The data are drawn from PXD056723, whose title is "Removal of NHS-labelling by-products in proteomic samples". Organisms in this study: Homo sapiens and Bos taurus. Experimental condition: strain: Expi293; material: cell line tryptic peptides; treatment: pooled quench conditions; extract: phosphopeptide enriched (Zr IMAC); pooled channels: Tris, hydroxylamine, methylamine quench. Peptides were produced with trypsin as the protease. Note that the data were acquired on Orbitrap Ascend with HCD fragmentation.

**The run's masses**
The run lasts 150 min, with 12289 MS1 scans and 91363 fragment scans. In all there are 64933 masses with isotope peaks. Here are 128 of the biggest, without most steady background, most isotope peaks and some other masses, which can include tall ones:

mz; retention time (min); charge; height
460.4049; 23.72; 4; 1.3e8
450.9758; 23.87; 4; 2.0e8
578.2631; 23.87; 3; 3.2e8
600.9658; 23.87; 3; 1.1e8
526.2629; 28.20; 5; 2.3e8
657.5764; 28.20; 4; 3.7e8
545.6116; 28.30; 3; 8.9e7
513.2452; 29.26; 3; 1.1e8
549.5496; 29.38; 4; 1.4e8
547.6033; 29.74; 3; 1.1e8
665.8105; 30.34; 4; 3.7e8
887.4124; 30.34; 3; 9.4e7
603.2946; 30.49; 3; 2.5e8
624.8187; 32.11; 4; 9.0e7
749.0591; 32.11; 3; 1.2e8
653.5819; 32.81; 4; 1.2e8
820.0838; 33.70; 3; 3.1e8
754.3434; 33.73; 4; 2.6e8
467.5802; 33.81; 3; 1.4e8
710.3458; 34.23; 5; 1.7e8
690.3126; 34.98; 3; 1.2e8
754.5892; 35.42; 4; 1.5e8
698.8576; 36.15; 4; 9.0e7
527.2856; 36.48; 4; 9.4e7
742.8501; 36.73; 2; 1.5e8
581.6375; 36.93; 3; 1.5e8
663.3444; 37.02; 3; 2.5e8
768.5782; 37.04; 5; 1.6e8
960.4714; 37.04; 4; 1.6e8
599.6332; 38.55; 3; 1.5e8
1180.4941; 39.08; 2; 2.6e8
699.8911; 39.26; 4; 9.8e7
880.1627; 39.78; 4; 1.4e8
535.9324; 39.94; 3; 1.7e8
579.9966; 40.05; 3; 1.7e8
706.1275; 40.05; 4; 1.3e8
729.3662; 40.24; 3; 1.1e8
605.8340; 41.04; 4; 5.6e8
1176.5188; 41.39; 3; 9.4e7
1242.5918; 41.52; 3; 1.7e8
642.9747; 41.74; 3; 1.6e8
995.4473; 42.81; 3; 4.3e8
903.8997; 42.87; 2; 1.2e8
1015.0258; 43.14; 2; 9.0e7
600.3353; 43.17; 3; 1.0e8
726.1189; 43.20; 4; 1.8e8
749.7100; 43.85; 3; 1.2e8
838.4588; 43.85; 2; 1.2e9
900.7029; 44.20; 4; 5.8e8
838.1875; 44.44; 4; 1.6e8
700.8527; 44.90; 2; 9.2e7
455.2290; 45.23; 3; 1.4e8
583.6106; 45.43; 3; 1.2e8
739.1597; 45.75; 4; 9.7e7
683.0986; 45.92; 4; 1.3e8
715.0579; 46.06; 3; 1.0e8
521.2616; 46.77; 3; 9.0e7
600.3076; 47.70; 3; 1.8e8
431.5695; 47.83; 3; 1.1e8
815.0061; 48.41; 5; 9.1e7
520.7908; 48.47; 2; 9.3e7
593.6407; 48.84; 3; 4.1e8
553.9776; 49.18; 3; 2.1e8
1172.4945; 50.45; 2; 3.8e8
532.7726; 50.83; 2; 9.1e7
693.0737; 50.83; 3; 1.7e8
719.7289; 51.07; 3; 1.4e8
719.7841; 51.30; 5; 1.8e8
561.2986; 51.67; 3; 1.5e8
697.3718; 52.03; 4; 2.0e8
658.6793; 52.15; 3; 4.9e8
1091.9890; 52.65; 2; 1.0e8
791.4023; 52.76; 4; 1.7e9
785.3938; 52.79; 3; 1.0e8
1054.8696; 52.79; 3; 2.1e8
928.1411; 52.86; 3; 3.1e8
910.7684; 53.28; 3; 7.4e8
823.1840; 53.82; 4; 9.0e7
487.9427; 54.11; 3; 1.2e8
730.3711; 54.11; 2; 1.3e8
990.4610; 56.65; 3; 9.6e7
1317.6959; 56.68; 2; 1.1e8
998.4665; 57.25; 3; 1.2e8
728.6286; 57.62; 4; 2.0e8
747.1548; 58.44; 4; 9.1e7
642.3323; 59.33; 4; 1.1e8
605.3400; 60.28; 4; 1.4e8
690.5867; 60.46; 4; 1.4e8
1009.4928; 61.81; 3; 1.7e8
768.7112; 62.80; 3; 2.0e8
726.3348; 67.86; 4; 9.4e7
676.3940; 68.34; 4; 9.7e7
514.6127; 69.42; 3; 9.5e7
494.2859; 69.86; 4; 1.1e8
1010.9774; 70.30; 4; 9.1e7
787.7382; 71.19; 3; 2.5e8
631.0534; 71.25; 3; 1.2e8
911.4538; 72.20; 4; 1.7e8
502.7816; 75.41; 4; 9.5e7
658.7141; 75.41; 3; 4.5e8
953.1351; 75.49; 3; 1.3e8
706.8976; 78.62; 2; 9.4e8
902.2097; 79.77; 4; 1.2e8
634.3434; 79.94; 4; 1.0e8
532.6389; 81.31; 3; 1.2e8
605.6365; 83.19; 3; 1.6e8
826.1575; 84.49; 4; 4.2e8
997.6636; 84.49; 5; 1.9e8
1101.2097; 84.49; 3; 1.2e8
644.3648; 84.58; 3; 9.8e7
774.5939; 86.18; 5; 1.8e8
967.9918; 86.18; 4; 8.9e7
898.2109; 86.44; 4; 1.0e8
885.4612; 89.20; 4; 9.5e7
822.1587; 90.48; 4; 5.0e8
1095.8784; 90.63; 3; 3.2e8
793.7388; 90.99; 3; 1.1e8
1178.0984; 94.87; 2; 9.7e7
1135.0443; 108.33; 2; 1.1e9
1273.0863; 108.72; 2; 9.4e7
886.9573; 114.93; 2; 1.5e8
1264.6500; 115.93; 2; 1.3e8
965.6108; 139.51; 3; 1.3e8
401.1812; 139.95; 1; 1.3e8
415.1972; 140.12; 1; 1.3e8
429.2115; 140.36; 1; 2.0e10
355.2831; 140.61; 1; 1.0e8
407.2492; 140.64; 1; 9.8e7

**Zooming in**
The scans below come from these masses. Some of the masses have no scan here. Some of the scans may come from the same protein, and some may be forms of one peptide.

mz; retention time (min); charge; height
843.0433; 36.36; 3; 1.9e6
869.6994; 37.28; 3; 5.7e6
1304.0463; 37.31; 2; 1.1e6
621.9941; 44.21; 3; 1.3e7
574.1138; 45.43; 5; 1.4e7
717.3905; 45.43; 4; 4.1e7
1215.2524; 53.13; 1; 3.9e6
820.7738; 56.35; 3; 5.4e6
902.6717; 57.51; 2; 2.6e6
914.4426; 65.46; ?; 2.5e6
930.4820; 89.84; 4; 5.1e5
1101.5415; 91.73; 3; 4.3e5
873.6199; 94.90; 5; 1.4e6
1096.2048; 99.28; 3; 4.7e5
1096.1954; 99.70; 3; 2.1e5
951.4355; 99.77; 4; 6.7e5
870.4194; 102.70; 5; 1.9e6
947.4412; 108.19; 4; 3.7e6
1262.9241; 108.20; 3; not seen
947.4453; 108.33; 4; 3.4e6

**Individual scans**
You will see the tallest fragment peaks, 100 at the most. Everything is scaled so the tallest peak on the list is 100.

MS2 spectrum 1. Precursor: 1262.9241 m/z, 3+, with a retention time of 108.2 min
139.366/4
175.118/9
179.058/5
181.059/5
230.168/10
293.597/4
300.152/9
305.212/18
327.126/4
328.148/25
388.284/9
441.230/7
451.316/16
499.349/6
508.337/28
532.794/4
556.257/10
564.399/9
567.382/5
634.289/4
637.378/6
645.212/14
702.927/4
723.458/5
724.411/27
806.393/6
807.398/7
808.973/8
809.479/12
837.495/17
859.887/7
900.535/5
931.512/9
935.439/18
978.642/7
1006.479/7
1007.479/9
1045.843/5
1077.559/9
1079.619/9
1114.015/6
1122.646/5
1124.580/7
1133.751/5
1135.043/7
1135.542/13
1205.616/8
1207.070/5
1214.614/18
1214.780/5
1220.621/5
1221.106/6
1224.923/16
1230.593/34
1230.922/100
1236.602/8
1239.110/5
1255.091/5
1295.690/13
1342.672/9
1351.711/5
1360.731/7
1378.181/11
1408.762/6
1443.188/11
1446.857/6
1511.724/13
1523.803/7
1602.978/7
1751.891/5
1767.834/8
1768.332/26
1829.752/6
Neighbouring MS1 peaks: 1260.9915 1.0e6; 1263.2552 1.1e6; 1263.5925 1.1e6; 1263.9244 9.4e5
Proposed peptide: [Acetyl]-ADVLDLHEAGGEDFAMDEDGDES[Phospho]IHK[TMTpro]LK[TMTpro]
Probability correct: 90%
Protein: RNA-binding protein 8A (RBM8A, Q9Y5S9)
Annotated peaks: y1 = 451.316, y2 = 564.399, y4 = 1133.751, y4 2+ = 567.382, b3 = 328.148, b4 = 441.230, b5 = 556.257, b7 = 806.393, b8 = 935.439, b9 = 1006.479, y9-H3PO4 2+ = 808.973, a3 = 300.152, intact tag = 305.212, y9-H3PO4 2+ 13C = 809.479

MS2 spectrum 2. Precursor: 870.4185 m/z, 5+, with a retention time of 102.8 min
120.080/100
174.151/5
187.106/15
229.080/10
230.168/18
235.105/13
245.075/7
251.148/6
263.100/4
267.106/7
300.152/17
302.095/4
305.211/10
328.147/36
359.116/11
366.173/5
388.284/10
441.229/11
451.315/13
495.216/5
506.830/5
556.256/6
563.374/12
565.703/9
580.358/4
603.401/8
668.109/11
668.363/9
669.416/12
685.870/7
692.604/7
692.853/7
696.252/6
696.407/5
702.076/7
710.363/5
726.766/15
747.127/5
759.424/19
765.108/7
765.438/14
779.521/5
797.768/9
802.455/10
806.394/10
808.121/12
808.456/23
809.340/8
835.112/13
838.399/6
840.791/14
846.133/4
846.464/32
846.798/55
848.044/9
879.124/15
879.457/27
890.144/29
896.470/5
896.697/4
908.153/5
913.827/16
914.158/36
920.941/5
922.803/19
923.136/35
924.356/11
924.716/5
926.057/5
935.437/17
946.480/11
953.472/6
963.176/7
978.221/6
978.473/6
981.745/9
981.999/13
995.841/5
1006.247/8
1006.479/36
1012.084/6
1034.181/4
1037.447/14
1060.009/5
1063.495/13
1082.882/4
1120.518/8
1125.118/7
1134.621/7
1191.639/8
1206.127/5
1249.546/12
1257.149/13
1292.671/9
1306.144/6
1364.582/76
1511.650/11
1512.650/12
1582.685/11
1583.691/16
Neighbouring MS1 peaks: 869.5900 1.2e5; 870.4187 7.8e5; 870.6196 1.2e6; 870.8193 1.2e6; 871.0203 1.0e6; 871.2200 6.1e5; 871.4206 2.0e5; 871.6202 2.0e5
Compared with scan 1, the neutral mass is about 561.31 Da heavier. The peaks in common include that scan's b3, b4, b5, b7, b8, b9 and y1. Moved by the same mass, divided by the ion's charge: that scan's y4 2+ to 848.044 (y6 2+ here).
Proposed peptide: [Acetyl]-ADVLDLHEAGGEDFAMDEDGDES[Phospho]IHK[TMTpro]LK[TMTpro]EK[TMTpro]
Probability correct: 99%
Protein: RNA-binding protein 8A (RBM8A, Q9Y5S9)
Annotated peaks: y1 = 451.315, y2 = 580.358, y3 2+ = 506.830, y4 2+ = 563.374, y5 2+ = 779.521, y6 2+ = 848.044, y6 3+ = 565.703, y7 3+ = 603.401, y9 3+ = 702.076, y11 3+ = 759.424, y12 3+ = 797.768, y14 3+ = 879.124, y15 3+ = 922.803, y16 3+ = 946.480, b2 = 229.080, b3 = 328.147, b4 = 441.229, b5 = 556.256, b7 = 806.394, b8 = 935.437, b9 = 1006.479, b10 = 1063.495, b11 = 1120.518, b12 = 1249.546, b13 = 1364.582, b14 = 1511.650, b15 = 1582.685, a3 = 300.152, a9 = 978.473, internal DF-CO = 235.105, internal ED = 245.075, internal LH = 251.148, internal DF = 263.100, internal HE = 267.106, internal GED = 302.095, internal GGED = 359.116, internal DLH = 366.173, internal DLHE = 495.216, imm F = 120.080, intact tag = 305.211, y14 3+ 13C = 879.457, y15 3+ 13C = 923.136, b14 13C = 1512.650, b15 13C = 1583.691

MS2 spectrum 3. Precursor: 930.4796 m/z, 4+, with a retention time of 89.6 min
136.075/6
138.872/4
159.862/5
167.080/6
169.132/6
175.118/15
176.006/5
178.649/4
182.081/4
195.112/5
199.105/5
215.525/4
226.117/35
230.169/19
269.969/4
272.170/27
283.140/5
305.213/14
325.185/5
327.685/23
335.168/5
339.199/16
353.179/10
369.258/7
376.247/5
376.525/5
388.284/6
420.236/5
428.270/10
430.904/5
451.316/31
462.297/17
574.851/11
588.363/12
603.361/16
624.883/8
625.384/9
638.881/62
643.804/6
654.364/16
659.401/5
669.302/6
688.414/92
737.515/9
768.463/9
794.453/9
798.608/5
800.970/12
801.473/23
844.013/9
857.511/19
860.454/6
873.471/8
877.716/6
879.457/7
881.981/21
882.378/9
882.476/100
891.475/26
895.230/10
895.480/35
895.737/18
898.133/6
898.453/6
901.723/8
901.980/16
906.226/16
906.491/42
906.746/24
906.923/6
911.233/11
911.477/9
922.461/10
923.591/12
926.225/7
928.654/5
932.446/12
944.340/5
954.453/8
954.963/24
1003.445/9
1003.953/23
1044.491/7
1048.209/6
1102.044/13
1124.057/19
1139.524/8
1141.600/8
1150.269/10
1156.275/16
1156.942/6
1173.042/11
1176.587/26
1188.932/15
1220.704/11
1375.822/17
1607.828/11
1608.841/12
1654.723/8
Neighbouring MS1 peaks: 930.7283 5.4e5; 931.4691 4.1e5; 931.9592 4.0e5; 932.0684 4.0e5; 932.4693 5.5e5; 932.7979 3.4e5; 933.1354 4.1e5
Proposed peptide: [TMTpro]-K[TMTpro]WPQGAVPQLPPSAPATSEMTTT[Phospho]PERPR
Probability correct: 55%
Other possibilities: [TMTpro]-K[TMTpro]WPQGAVPQLPPSAPATS[Phospho]EMTTTPERPR [15%]; [TMTpro]-K[TMTpro]WPQGAVPQLPPSAPATSEMTT[Phospho]TPERPR [10%]; [TMTpro]-K[TMTpro]WPQGAVPQLPPSAPATSEMT[Phospho]TTPERPR [5%]; something unlisted [15%]
Protein: Multifunctional protein CAD (CAD, P27708)
Annotated peaks, assuming the first: y1 = 175.118, y2 = 272.170, y3 = 428.270, y5 = 654.364, y5 2+ = 327.685, y18 2+ = 1003.445, y18 3+ = 669.302, b1 = 737.515, b1 2+ = 369.258, b2 = 923.591, b2 2+ = 462.297, b4 2+ = 574.851, b5 2+ = 603.361, b6 2+ = 638.881, b7 = 1375.822, b7 2+ = 688.414, b9 2+ = 800.970, b10 2+ = 857.511, y11-H3PO4 2+ = 643.804, y18-H3PO4 2+ = 954.453, precursor-NH3 4+ = 926.225, internal PQG = 283.140, internal VPQ = 325.185, internal PQL = 339.199, internal PPSA = 353.179, intact tag = 305.213

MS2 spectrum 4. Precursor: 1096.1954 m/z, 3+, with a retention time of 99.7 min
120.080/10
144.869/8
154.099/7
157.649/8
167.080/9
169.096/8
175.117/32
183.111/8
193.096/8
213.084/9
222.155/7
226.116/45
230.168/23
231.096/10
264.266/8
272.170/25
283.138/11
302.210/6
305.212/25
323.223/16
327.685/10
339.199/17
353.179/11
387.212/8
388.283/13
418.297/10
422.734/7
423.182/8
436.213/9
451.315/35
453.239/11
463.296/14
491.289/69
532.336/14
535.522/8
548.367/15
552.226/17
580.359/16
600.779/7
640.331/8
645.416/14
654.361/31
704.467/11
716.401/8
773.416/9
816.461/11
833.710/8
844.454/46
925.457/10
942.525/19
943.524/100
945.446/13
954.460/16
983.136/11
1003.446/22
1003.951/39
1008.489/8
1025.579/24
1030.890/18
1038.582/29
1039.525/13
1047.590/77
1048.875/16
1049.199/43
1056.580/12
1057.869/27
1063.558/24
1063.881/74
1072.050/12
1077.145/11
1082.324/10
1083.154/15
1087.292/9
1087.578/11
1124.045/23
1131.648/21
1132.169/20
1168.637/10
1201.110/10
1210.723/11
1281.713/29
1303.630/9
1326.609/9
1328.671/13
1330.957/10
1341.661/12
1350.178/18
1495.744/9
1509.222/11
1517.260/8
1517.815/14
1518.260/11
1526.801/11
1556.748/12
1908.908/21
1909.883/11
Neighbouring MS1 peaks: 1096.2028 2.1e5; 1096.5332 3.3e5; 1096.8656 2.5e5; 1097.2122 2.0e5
Proposed peptide: [TMTpro]-WPQGAVPQLPPSAPATSEMTTT[Phospho]PERPR
Probability correct: 40%
Other possibilities: [TMTpro]-WPQGAVPQLPPSAPATS[Phospho]EMTTTPERPR [15%]; [TMTpro]-WPQGAVPQLPPSAPATSEMTT[Phospho]TPERPR [10%]; [TMTpro]-WPQGAVPQLPPSAPATSEMT[Phospho]TTPERPR [10%]; something unlisted [25%]
Protein: Multifunctional protein CAD (CAD, P27708), if the peptide is right
Annotated peaks, assuming the first: y1 = 175.117, y2 = 272.170, y5 = 654.361, y5 2+ = 327.685, y18 2+ = 1003.446, b1 = 491.289, b3 = 716.401, b4 = 773.416, b5 = 844.454, b6 = 943.524, b8 = 1168.637, b9 = 1281.713, b26 2+ = 1556.748, y18-H3PO4 2+ = 954.460, a1 = 463.296, a5 = 816.461, precursor-H3PO4 3+ = 1063.558, internal PQG = 283.138, internal PQL = 339.199, internal PPSA = 353.179, internal PQGAV = 453.239, intact tag = 305.212, y18 2+ 13C = 1003.951

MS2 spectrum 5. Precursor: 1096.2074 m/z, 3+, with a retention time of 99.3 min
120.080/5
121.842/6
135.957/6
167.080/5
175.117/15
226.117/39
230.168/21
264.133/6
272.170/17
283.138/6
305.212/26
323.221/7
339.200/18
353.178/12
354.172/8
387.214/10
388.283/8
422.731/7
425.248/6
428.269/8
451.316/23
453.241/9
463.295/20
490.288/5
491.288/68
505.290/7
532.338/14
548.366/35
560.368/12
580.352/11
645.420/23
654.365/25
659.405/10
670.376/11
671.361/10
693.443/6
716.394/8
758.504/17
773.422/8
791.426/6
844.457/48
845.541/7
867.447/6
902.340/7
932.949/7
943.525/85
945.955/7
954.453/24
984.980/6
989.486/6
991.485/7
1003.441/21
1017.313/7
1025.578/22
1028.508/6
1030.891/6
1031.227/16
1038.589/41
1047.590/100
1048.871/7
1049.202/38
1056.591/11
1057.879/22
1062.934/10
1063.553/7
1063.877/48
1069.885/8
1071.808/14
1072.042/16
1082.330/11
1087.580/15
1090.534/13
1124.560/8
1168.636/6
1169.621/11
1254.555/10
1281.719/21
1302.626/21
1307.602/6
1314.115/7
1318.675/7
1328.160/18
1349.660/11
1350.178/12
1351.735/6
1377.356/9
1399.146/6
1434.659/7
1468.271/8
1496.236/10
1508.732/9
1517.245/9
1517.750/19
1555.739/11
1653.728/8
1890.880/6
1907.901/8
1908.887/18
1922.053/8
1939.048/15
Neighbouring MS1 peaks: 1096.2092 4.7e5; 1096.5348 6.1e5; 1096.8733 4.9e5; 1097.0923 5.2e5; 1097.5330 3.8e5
Proposed peptide: [TMTpro]-WPQGAVPQLPPSAPATSEMTTT[Phospho]PERPR
Probability correct: 40%
Other possibilities: [TMTpro]-WPQGAVPQLPPSAPATS[Phospho]EMTTTPERPR [20%]; [TMTpro]-WPQGAVPQLPPSAPATSEMTT[Phospho]TPERPR [15%]; [TMTpro]-WPQGAVPQLPPSAPATSEMT[Phospho]TTPERPR [15%]; something unlisted [10%]
Protein: Multifunctional protein CAD (CAD, P27708)
Annotated peaks, assuming the first: y1 = 175.117, y2 = 272.170, y3 = 428.269, y5 = 654.365, y14 = 1653.728, y18 2+ = 1003.441, b1 = 491.288, b3 = 716.394, b4 = 773.422, b5 = 844.457, b6 = 943.525, b8 = 1168.636, b9 = 1281.719, y14-H3PO4 = 1555.739, y18-H3PO4 = 1907.901, y18-H3PO4 2+ = 954.453, y26-H3PO4 2+ = 1349.660, a1 = 463.295, precursor-H3PO4 3+ = 1063.553, precursor-NH3 3+ = 1090.534, internal PQG = 283.138, internal PQL = 339.200, internal PPSA = 353.178, internal PQGA = 354.172, internal PQGAV = 453.241, intact tag = 305.212

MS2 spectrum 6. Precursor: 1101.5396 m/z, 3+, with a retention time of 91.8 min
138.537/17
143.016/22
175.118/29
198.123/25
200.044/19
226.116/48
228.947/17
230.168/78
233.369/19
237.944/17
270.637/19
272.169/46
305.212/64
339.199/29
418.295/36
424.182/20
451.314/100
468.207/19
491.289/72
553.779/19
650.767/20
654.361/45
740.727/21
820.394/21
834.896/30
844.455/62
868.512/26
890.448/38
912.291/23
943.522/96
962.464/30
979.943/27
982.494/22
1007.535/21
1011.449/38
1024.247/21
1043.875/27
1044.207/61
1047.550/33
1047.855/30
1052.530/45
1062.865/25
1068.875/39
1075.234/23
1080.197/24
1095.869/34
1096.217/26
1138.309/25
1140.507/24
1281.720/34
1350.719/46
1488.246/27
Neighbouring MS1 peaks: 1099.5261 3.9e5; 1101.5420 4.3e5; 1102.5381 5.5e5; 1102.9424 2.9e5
Proposed peptide: [TMTpro]-WPQGAVPQLPPSAPATSEM[Oxidation]TTT[Phospho]PERPR
Probability correct: 45%
Other possibilities: [TMTpro]-WPQGAVPQLPPSAPATS[Phospho]EM[Oxidation]TTTPERPR [15%]; [TMTpro]-WPQGAVPQLPPS[Phospho]APATSEM[Oxidation]TTTPERPR [15%]; [TMTpro]-WPQGAVPQLPPSAPATSEM[Oxidation]TT[Phospho]TPERPR [5%]; something unlisted [20%]
Protein: Multifunctional protein CAD (CAD, P27708), if the peptide is right
Annotated peaks, assuming the first: y1 = 175.118, y2 = 272.169, y5 = 654.361, y18 2+ = 1011.449, b1 = 491.289, b5 = 844.455, b6 = 943.522, b9 = 1281.720, y18-H3PO4 2+ = 962.464, precursor-H3PO4 3+ = 1068.875, precursor-CH4SO 3+ = 1080.197, precursor-NH3 3+ = 1095.869, internal PQL = 339.199, intact tag = 305.212

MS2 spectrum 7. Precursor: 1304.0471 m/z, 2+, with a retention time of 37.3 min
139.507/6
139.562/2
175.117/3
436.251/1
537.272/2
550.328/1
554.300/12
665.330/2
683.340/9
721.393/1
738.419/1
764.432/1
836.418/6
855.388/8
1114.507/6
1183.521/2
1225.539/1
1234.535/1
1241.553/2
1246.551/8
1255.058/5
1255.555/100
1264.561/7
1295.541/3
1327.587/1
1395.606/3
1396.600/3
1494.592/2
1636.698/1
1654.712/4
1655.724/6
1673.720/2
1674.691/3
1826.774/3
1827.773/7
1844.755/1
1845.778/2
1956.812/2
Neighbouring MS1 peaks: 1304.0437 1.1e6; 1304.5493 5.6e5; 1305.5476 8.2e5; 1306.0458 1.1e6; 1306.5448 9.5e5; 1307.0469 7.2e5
Proposed peptide: [TMTpro]-MREDYDS[Phospho]VEQDGDEPGPQR
Probability correct: 99%
Protein: RNA-binding protein 8A (RBM8A, Q9Y5S9)
Annotated peaks: y1 = 175.117, y5 = 554.300, y6 = 683.340, y8 = 855.388, b1 = 436.251, b3 = 721.393, b4 = 836.418, b6 = 1114.507, y5-NH3 = 537.272, y6-H2O = 665.330, y13-H3PO4 = 1395.606, b7-H3PO4 = 1183.521, b11-H3PO4 = 1654.712, b13-H3PO4 = 1826.774, precursor-H3PO4 2+ = 1255.058, precursor-NH3 2+ = 1295.541, y13-H3PO4 13C = 1396.600, b11-H3PO4 13C = 1655.724

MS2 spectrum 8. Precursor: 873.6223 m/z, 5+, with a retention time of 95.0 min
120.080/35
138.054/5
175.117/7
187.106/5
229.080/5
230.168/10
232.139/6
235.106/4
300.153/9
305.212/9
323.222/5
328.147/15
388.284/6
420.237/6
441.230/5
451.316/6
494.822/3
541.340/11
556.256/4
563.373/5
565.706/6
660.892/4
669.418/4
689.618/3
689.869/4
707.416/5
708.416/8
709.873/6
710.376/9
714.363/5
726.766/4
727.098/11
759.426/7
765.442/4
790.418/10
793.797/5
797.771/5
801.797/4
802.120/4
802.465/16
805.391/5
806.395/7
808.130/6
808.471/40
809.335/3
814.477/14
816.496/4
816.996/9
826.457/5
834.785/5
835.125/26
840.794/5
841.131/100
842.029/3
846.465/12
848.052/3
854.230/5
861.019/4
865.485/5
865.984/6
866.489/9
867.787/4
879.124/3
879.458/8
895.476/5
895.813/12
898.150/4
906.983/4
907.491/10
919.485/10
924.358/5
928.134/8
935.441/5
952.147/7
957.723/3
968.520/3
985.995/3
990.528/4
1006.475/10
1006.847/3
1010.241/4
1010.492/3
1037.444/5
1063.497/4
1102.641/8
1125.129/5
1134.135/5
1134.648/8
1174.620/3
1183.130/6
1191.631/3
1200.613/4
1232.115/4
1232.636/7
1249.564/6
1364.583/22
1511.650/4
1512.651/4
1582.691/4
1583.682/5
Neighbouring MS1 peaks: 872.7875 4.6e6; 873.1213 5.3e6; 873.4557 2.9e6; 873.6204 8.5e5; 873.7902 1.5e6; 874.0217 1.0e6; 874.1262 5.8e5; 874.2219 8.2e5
Relative to scan 2, this peptide measures about 16.02 Da heavier. The peaks in common include that scan's b15, y1, y4 2+, y6 2+, y6 3+, y11 3+, y12 3+ and y14 3+. Shifted by that mass, divided by the ion's charge: that scan's y15 3+ to 928.134.
Proposed peptide: [Acetyl]-ADVLDLHEAGGEDFAM[Oxidation]DEDGDES[Phospho]IHK[TMTpro]LK[TMTpro]EK[TMTpro]
Probability correct: 99%
Protein: RNA-binding protein 8A (RBM8A, Q9Y5S9)
Annotated peaks: y1 = 451.316, y4 2+ = 563.373, y6 2+ = 848.052, y6 3+ = 565.706, y11 3+ = 759.426, y12 3+ = 797.771, y14 3+ = 879.124, y15 3+ = 928.134, b2 = 229.080, b3 = 328.147, b4 = 441.230, b5 = 556.256, b7 = 806.395, b8 = 935.441, b9 = 1006.475, b10 = 1063.497, b12 = 1249.564, b13 = 1364.583, b14 = 1511.650, b15 = 1582.691, a3 = 300.153, imm F = 120.080, intact tag = 305.212, y14 3+ 13C = 879.458, b14 13C = 1512.651, b15 13C = 1583.682

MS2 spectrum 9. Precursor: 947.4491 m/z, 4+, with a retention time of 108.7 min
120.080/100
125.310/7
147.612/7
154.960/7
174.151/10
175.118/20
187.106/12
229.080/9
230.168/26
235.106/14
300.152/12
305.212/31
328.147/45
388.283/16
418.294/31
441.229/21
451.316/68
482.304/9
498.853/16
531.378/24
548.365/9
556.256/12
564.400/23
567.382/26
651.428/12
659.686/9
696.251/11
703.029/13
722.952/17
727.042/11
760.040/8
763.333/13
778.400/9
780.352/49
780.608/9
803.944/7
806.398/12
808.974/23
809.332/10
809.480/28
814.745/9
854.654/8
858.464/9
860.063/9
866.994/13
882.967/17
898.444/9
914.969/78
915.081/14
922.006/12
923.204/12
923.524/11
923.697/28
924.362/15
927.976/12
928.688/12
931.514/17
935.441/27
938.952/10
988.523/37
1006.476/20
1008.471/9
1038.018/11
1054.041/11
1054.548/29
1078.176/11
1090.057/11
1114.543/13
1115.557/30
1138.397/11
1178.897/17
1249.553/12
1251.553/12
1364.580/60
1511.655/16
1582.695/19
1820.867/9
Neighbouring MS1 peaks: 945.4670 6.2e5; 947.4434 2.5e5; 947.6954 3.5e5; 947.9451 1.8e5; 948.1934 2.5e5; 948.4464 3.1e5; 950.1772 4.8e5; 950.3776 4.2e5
Same neutral mass as scan 1, in a different charge state and at about the same time. Recurring here: that scan's b4, b5, b7, b8, b9, y1, y2 and y4 2+.
Proposed peptide: [Acetyl]-ADVLDLHEAGGEDFAMDEDGDES[Phospho]IHK[TMTpro]LK[TMTpro]
Probability correct: 90%
Protein: RNA-binding protein 8A (RBM8A, Q9Y5S9)
Annotated peaks: y1 = 451.316, y2 = 564.400, y3 2+ = 498.853, y4 2+ = 567.382, b2 = 229.080, b3 = 328.147, b4 = 441.229, b5 = 556.256, b7 = 806.398, b8 = 935.441, b9 = 1006.476, b12 = 1249.553, b13 = 1364.580, b14 = 1511.655, b15 = 1582.695, y7-H3PO4 2+ = 722.952, y9-H3PO4 2+ = 808.974, y12-H3PO4 2+ = 988.523, y13-H3PO4 2+ = 1054.041, a3 = 300.152, a7 = 778.400, imm F = 120.080, intact tag = 305.212, y9-H3PO4 2+ 13C = 809.480

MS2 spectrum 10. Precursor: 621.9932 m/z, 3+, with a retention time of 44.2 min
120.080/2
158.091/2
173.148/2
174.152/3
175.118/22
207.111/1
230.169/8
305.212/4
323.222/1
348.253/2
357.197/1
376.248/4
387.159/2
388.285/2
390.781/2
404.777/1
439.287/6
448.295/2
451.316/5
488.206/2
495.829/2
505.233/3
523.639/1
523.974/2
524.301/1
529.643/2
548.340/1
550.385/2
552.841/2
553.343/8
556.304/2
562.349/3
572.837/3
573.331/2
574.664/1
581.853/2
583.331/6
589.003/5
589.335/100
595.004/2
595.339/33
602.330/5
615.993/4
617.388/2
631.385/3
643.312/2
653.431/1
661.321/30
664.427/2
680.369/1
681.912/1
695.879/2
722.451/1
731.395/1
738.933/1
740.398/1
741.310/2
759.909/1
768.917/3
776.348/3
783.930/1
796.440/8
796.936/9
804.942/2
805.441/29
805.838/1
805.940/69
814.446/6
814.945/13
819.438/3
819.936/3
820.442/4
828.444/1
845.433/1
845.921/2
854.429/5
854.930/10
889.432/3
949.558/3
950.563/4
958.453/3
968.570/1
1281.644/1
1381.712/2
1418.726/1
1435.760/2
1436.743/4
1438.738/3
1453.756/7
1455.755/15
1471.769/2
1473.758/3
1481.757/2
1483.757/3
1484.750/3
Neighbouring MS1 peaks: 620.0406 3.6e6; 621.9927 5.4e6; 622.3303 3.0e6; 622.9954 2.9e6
Proposed peptide: [TMTpro]-AK[TMTpro]S[Phospho]LDGVTNDR
Probability correct: 99%
Protein: 7-dehydrocholesterol reductase (DHCR7, Q9UBM7)
Annotated peaks: y1 = 175.118, y4 = 505.233, y6 = 661.321, y7 = 776.348, y8 = 889.432, b1 = 376.248, b2 2+ = 404.777, b5 2+ = 602.330, b7 2+ = 680.369, b10 2+ = 845.433, y1-NH3 = 158.091, y3-NH3 = 387.159, y4-NH3 = 488.206, y6-H2O = 643.312, y9-H3PO4 = 958.453, y10-H3PO4 2+ = 695.879, b3-H3PO4 2+ = 439.287, b4-H3PO4 2+ = 495.829, b5-H3PO4 2+ = 553.343, b6-H3PO4 2+ = 581.853, b7-H3PO4 2+ = 631.385, b8-H3PO4 2+ = 681.912, b9-H3PO4 2+ = 738.933, b10-H3PO4 2+ = 796.440, a1 = 348.253, precursor-H3PO4 3+ = 589.335, precursor-H2O 3+ = 615.993, intact tag = 305.212, b10-H3PO4 2+ 13C = 796.936

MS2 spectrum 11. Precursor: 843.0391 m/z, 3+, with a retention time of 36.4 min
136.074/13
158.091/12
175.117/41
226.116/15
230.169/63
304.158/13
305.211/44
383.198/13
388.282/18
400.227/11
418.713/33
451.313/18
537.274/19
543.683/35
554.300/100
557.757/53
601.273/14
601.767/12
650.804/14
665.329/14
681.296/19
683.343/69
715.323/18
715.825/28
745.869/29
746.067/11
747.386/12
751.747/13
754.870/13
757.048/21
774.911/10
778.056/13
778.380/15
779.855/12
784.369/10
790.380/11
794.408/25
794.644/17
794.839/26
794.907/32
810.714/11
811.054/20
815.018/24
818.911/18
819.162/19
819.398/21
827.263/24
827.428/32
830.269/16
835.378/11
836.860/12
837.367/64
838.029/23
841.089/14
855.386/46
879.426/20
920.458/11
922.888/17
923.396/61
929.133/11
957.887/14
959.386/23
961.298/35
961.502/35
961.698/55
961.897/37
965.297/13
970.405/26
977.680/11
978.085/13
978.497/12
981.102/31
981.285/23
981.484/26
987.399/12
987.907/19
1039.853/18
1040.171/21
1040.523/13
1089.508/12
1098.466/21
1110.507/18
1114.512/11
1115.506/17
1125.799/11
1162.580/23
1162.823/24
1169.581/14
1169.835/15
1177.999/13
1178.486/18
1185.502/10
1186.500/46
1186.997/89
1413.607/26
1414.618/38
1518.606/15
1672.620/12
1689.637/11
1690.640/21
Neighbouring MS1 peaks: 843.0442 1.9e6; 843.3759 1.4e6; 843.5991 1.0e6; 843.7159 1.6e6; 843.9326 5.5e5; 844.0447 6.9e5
Against scan 7, this peptide measures about 79.98 Da lighter. The peaks in common include that scan's b6, y1, y5, y6 and y8.
Proposed peptide: [TMTpro]-MREDYDSVEQDGDEPGPQR
Probability correct: 99%
Protein: RNA-binding protein 8A (RBM8A, Q9Y5S9)
Annotated peaks: y1 = 175.117, y3 = 400.227, y5 = 554.300, y6 = 683.343, y8 = 855.386, y9 = 970.405, y10 = 1098.466, y13 = 1413.607, b4 2+ = 418.713, b6 = 1114.512, b6 2+ = 557.757, b7 2+ = 601.273, b8 2+ = 650.804, b9 2+ = 715.323, b11 2+ = 836.860, b13 2+ = 922.888, b14 2+ = 987.399, y1-NH3 = 158.091, y3-NH3 = 383.198, y5-NH3 = 537.274, y6-H2O = 665.329, y17-H2O 2+ = 959.386, b4-NH3 = 819.398, b5-H2O = 981.484, precursor-NH3 3+ = 837.367, imm Y = 136.074, intact tag = 305.211, b9 2+ 13C = 715.825, b14 2+ 13C = 987.907, y13 13C = 1414.618

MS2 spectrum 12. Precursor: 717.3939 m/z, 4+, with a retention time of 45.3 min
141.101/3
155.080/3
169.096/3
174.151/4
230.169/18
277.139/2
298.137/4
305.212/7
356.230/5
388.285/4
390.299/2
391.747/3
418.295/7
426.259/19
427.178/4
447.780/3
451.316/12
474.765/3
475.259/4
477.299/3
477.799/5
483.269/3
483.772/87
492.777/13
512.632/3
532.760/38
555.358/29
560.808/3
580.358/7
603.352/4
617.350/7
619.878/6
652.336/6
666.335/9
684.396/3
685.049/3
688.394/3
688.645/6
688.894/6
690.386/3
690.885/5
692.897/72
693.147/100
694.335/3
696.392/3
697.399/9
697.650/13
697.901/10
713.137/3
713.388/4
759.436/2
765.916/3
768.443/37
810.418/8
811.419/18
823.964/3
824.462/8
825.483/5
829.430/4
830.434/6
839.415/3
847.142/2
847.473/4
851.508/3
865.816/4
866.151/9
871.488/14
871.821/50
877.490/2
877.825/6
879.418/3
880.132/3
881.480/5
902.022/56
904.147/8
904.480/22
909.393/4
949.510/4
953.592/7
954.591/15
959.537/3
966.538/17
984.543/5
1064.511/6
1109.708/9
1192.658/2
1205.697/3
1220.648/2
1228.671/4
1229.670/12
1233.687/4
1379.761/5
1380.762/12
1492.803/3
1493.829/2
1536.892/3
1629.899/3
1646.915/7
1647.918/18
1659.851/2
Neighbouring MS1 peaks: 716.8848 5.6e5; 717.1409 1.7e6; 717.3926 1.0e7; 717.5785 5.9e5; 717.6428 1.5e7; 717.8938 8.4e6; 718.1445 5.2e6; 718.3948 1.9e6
Proposed peptide: [TMTpro]-IHRAS[Phospho]DPGLPAEEPK[TMTpro]EK[TMTpro]
Probability correct: 99%
Protein: Multifunctional protein CAD (CAD, P27708)
Annotated peaks: y1 = 451.316, y2 = 580.358, y4 = 1109.708, y5 2+ = 619.878, y6 2+ = 684.396, y8 2+ = 768.443, y8 3+ = 512.632, y11 2+ = 902.022, y12 2+ = 959.537, b1 = 418.295, b2 = 555.358, b3 2+ = 356.230, b4 2+ = 391.747, b6 = 1064.511, b6 2+ = 532.760, b9 2+ = 666.335, b13 2+ = 879.418, y8-H2O 2+ = 759.436, b5-H3PO4 = 851.508, b5-H3PO4 2+ = 426.259, b6-H3PO4 = 966.538, b6-H3PO4 2+ = 483.772, b8-H3PO4 2+ = 560.808, b9-H3PO4 = 1233.687, b9-H3PO4 2+ = 617.350, b12-H3PO4 2+ = 765.916, b13-H3PO4 = 1659.851, b13-H3PO4 2+ = 830.434, a1 = 390.299, precursor-H3PO4 4+ = 692.897, precursor-NH3 4+ = 713.137, internal PA-CO = 141.101, internal PG = 155.080, internal PA = 169.096, internal PAE = 298.137, internal PAEE = 427.178, intact tag = 305.212, precursor-H3PO4 4+ 13C = 693.147, precursor-NH3 4+ 13C = 713.388

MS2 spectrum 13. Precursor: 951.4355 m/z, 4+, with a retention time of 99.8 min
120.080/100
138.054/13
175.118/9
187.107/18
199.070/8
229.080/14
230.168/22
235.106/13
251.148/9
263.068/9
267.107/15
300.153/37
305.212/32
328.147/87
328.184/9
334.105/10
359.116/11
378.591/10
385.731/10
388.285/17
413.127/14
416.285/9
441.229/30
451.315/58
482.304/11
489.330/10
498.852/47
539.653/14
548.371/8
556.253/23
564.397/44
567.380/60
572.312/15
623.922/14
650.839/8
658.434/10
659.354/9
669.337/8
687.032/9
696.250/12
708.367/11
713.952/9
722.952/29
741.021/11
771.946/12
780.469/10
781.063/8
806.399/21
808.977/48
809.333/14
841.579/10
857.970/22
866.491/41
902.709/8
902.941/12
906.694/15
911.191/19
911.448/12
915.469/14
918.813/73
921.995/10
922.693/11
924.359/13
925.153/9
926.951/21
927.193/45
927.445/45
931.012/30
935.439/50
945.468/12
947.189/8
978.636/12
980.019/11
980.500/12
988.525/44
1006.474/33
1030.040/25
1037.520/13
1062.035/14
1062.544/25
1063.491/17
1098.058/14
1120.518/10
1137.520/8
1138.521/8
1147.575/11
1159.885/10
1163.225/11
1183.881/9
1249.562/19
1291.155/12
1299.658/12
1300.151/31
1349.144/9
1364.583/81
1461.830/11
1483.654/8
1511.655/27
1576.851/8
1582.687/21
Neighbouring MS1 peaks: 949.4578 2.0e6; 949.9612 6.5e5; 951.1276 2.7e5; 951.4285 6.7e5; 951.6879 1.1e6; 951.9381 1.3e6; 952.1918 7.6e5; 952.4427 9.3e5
Against scan 9, the neutral mass is about 15.95 Da heavier. The peaks in common include that scan's b12, b13, b14, b15, y1, y2, y3 2+ and y4 2+.
Proposed peptide: [Acetyl]-ADVLDLHEAGGEDFAM[Oxidation]DEDGDES[Phospho]IHK[TMTpro]LK[TMTpro]
Probability correct: 99%
Protein: RNA-binding protein 8A (RBM8A, Q9Y5S9)
Annotated peaks: y1 = 451.315, y2 = 564.397, y3 2+ = 498.852, y4 2+ = 567.380, y4 3+ = 378.591, y5 2+ = 623.922, y5 3+ = 416.285, y7 2+ = 771.946, y9 2+ = 857.970, y9 3+ = 572.312, y10 2+ = 915.469, y12 2+ = 1037.520, y13 3+ = 741.021, b2 = 229.080, b3 = 328.147, b4 = 441.229, b5 = 556.253, b6 = 669.337, b7 = 806.399, b8 = 935.439, b9 = 1006.474, b10 = 1063.491, b11 = 1120.518, b12 = 1249.562, b13 = 1364.583, b14 = 1511.655, b15 = 1582.687, y6-H3PO4 2+ = 658.434, y7-H3PO4 2+ = 722.952, y8-H3PO4 2+ = 780.469, y9-H3PO4 2+ = 808.977, y10-H3PO4 2+ = 866.491, y11-H3PO4 2+ = 931.012, y12-H3PO4 2+ = 988.525, y13-H3PO4 2+ = 1062.035, a3 = 300.153, a14 = 1483.654, precursor-H3PO4 4+ = 926.951, precursor-NH3 4+ = 947.189, internal LH = 251.148, internal M[Oxidation]D = 263.068, internal HE = 267.107, internal DVL = 328.184, internal AM[Oxidation]D = 334.105, internal GGED = 359.116, imm F = 120.080, intact tag = 305.212, precursor-H3PO4 4+ 13C = 927.193, precursor-H3PO4 4+ 13C2 = 927.445, y13-H3PO4 2+ 13C = 1062.544

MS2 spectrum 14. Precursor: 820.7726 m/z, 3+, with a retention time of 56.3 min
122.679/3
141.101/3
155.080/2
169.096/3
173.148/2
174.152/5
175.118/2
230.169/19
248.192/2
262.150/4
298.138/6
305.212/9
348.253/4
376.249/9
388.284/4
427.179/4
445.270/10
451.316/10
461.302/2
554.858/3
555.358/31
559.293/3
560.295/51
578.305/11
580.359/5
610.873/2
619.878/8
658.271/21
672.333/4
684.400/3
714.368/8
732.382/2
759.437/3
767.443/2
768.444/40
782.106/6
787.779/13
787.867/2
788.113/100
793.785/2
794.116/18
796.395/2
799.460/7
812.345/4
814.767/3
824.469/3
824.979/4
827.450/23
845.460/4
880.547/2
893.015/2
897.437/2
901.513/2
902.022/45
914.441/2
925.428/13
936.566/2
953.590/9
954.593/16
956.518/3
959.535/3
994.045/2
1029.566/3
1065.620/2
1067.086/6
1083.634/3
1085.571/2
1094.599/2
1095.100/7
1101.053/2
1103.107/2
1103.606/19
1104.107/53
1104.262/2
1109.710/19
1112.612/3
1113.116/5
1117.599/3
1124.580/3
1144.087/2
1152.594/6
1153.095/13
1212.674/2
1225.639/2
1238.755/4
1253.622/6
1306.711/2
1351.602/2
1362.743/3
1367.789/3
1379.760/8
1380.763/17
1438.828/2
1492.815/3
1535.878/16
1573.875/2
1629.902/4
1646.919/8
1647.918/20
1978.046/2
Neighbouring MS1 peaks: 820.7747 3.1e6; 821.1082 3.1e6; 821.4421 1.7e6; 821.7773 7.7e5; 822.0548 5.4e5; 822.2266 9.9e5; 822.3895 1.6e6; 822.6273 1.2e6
Relative to scan 12, this peptide measures about 406.25 Da lighter. Shared peaks include scan 12's y1, y2, y4, y5 2+, y6 2+, y8 2+, y11 2+ and y12 2+. Moved by the same mass: scan 12's b6 to 658.271 (b3 here).
Proposed peptide: [TMTpro]-AS[Phospho]DPGLPAEEPK[TMTpro]EK[TMTpro]
Probability correct: 99%
Protein: Multifunctional protein CAD (CAD, P27708)
Annotated peaks: y1 = 451.316, y2 = 580.359, y4 = 1109.710, y4 2+ = 555.358, y5 = 1238.755, y5 2+ = 619.878, y6 = 1367.789, y6 2+ = 684.400, y7 = 1438.828, y8 = 1535.878, y8 2+ = 768.444, y9 2+ = 824.979, y11 2+ = 902.022, y12 2+ = 959.535, b1 = 376.249, b3 = 658.271, b5 = 812.345, b6 = 925.428, b10 = 1351.602, y5-H2O 2+ = 610.873, y8-H2O 2+ = 759.437, y11-H2O 2+ = 893.015, y13-H3PO4 2+ = 994.045, b2-H3PO4 = 445.270, b3-H3PO4 = 560.295, b5-H3PO4 = 714.368, b6-H3PO4 = 827.450, b9-H3PO4 = 1124.580, b10-H3PO4 = 1253.622, b13-H3PO4 2+ = 956.518, a1 = 348.253, a6 = 897.437, precursor-H3PO4 3+ = 788.113, precursor-H2O 3+ = 814.767, internal PA-CO = 141.101, internal PG = 155.080, internal PA = 169.096, internal PAE = 298.138, internal PAEE = 427.179, intact tag = 305.212

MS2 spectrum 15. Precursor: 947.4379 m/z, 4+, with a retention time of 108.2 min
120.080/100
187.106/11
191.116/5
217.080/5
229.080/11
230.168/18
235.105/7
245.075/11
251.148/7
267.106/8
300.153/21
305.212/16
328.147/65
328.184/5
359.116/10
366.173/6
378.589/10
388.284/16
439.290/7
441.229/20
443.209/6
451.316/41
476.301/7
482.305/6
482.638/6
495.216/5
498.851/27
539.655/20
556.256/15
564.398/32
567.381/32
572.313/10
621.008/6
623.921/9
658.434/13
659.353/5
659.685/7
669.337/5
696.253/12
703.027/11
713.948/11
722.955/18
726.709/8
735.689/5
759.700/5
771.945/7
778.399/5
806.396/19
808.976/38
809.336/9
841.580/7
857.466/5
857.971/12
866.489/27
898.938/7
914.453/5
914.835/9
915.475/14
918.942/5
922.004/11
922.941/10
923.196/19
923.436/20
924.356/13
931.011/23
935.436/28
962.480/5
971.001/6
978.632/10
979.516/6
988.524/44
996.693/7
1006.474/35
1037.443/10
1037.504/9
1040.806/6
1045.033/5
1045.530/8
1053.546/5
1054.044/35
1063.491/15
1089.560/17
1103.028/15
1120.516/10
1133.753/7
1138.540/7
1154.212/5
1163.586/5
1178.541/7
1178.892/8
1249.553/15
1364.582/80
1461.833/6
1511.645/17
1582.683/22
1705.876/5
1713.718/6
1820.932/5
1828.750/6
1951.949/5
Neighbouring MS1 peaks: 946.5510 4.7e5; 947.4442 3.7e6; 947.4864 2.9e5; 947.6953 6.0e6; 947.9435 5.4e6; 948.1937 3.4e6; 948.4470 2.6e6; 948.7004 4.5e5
Same neutral mass as scan 1, at another charge and at about the same time. Shared peaks include scan 1's b5, b7, b8, b9, y1, y2, y4 and y4 2+.
Proposed peptide: [Acetyl]-ADVLDLHEAGGEDFAMDEDGDES[Phospho]IHK[TMTpro]LK[TMTpro]
Probability correct: 99%
Protein: RNA-binding protein 8A (RBM8A, Q9Y5S9)
Annotated peaks: y1 = 451.316, y2 = 564.398, y3 = 996.693, y3 2+ = 498.851, y4 = 1133.753, y4 2+ = 567.381, y4 3+ = 378.589, y5 2+ = 623.921, y7 2+ = 771.945, y9 2+ = 857.971, y9 3+ = 572.313, y10 2+ = 915.475, y12 2+ = 1037.504, y13 2+ = 1103.028, y13 3+ = 735.689, y14 2+ = 1138.540, b2 = 229.080, b3 = 328.147, b4 = 441.229, b5 = 556.256, b6 = 669.337, b7 = 806.396, b8 = 935.436, b9 = 1006.474, b10 = 1063.491, b11 = 1120.516, b12 = 1249.553, b13 = 1364.582, b14 = 1511.645, b15 = 1582.683, b16 = 1713.718, b17 = 1828.750, b25 3+ = 931.011, y6-H3PO4 2+ = 658.434, y7-H3PO4 2+ = 722.955, y9-H3PO4 2+ = 808.976, y10-H3PO4 2+ = 866.489, y11-H2O 2+ = 971.001, y12-H3PO4 2+ = 988.524, y13-H3PO4 2+ = 1054.044, y14-H3PO4 2+ = 1089.560, a3 = 300.153, a7 = 778.399, precursor-H3PO4 4+ = 922.941, internal ED-CO = 217.080, internal ED = 245.075, internal LH = 251.148, internal HE = 267.106, internal DVL = 328.184, internal GGED = 359.116, internal DLH = 366.173, internal DVLD = 443.209, internal DLHE = 495.216, imm F = 120.080, intact tag = 305.212, precursor-H3PO4 4+ 13C = 923.196

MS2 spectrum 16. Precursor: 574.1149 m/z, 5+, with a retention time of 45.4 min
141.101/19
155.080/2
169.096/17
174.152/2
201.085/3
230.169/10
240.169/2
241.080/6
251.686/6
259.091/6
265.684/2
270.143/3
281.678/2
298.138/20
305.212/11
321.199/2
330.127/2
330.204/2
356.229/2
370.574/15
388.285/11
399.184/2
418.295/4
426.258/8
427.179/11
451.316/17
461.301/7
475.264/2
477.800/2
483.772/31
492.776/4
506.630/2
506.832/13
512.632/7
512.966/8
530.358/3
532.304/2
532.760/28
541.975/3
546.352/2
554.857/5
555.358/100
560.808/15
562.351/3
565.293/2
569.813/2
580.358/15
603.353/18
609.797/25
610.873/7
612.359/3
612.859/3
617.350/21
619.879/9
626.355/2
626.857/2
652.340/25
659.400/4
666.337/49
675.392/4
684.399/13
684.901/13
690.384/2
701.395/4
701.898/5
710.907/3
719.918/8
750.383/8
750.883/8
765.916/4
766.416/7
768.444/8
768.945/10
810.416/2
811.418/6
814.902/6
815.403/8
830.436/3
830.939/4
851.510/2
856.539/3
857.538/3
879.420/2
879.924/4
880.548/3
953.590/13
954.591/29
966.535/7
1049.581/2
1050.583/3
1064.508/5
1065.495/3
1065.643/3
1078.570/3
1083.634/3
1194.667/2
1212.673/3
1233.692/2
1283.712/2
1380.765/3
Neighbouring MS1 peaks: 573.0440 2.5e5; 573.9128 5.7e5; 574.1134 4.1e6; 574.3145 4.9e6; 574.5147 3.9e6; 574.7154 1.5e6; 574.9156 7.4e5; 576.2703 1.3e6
The same neutral mass as scan 12, at another charge and at about the same time. Shared peaks include scan 12's b9 2+, b13 2+, y1, y2, y5 2+, y6 2+, y8 2+ and y8 3+.
Proposed peptide: [TMTpro]-IHRAS[Phospho]DPGLPAEEPK[TMTpro]EK[TMTpro]
Probability correct: 99%
Protein: Multifunctional protein CAD (CAD, P27708)
Annotated peaks: y1 = 451.316, y2 = 580.358, y3 2+ = 506.832, y4 3+ = 370.574, y5 2+ = 619.879, y6 2+ = 684.399, y7 2+ = 719.918, y8 2+ = 768.444, y8 3+ = 512.632, b1 = 418.295, b2 = 555.358, b3 2+ = 356.229, b6 = 1064.508, b6 2+ = 532.760, b8 2+ = 609.797, b9 2+ = 666.337, b11 2+ = 750.383, b12 2+ = 814.902, b13 2+ = 879.420, y2-H2O = 562.351, y2-H2O 2+ = 281.678, y4-H2O 2+ = 546.352, y5-H2O 2+ = 610.873, y6-H2O 2+ = 675.392, y7-H2O 2+ = 710.907, b5-H3PO4 = 851.510, b5-H3PO4 2+ = 426.258, b6-H3PO4 = 966.535, b6-H3PO4 2+ = 483.772, b8-H3PO4 2+ = 560.808, b9-H3PO4 = 1233.692, b9-H3PO4 2+ = 617.350, b11-H3PO4 2+ = 701.395, b12-H3PO4 2+ = 765.916, b13-H3PO4 2+ = 830.436, internal PA-CO = 141.101, internal PG = 155.080, internal PA = 169.096, internal AE = 201.085, internal EE-H2O = 241.080, internal EE = 259.091, internal PAE = 298.138, internal AEE = 330.127, internal PAEE = 427.179, internal PK[TMTpro] = 530.358, internal PGLPAE = 565.293, internal EPK[TMTpro] = 659.400, intact tag = 305.212, y8 3+ 13C = 512.966, y6 2+ 13C = 684.901, b11-H3PO4 2+ 13C = 701.898, b11 2+ 13C = 750.883, b12-H3PO4 2+ 13C = 766.416, y8 2+ 13C = 768.945, b12 2+ 13C = 815.403, b13-H3PO4 2+ 13C = 830.939, b13 2+ 13C = 879.924

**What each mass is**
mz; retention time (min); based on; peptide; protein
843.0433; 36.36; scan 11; [TMTpro]-MREDYDSVEQDGDEPGPQR; RBM8A
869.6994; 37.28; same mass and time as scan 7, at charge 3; [TMTpro]-MREDYDS[Phospho]VEQDGDEPGPQR; RBM8A
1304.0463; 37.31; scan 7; [TMTpro]-MREDYDS[Phospho]VEQDGDEPGPQR; RBM8A
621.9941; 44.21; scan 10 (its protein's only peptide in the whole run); [TMTpro]-AK[TMTpro]S[Phospho]LDGVTNDR; DHCR7 (rests on one peptide)
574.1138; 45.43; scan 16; [TMTpro]-IHRAS[Phospho]DPGLPAEEPK[TMTpro]EK[TMTpro]; CAD
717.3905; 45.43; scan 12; [TMTpro]-IHRAS[Phospho]DPGLPAEEPK[TMTpro]EK[TMTpro]; CAD
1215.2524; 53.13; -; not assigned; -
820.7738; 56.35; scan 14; [TMTpro]-AS[Phospho]DPGLPAEEPK[TMTpro]EK[TMTpro]; CAD
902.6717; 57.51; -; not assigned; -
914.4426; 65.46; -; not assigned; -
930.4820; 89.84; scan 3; [TMTpro]-K[TMTpro]WPQGAVPQLPPSAPATSEMTTT[Phospho]PERPR (site uncertain); CAD
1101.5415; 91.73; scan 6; [TMTpro]-WPQGAVPQLPPSAPATSEM[Oxidation]TTT[Phospho]PERPR (only a guess); CAD, if the peptide is right
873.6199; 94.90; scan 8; [Acetyl]-ADVLDLHEAGGEDFAM[Oxidation]DEDGDES[Phospho]IHK[TMTpro]LK[TMTpro]EK[TMTpro]; RBM8A
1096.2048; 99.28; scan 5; [TMTpro]-WPQGAVPQLPPSAPATSEMTTT[Phospho]PERPR (site uncertain); CAD
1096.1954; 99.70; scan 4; [TMTpro]-WPQGAVPQLPPSAPATSEMTTT[Phospho]PERPR (only a guess); CAD, if the peptide is right
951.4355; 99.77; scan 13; [Acetyl]-ADVLDLHEAGGEDFAM[Oxidation]DEDGDES[Phospho]IHK[TMTpro]LK[TMTpro]; RBM8A
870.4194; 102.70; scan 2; [Acetyl]-ADVLDLHEAGGEDFAMDEDGDES[Phospho]IHK[TMTpro]LK[TMTpro]EK[TMTpro]; RBM8A
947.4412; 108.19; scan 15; [Acetyl]-ADVLDLHEAGGEDFAMDEDGDES[Phospho]IHK[TMTpro]LK[TMTpro]; RBM8A
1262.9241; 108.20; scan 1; [Acetyl]-ADVLDLHEAGGEDFAMDEDGDES[Phospho]IHK[TMTpro]LK[TMTpro]; RBM8A
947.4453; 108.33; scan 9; [Acetyl]-ADVLDLHEAGGEDFAMDEDGDES[Phospho]IHK[TMTpro]LK[TMTpro]; RBM8A

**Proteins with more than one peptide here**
- Scans 1, 2, 7, 8, 9, 11, 13 and 15: 3 peptides of RNA-binding protein 8A (RBM8A, Q9Y5S9). These scans cover residues 2-31 and 50-68 of its 174 residues.
- Scans 3, 5, 12, 14 and 16: 4 peptides of Multifunctional protein CAD (CAD, P27708). These scans cover residues 1811-1838 and 1855-1871 of its 2225 residues. Scans 4 and 6 may belong here too.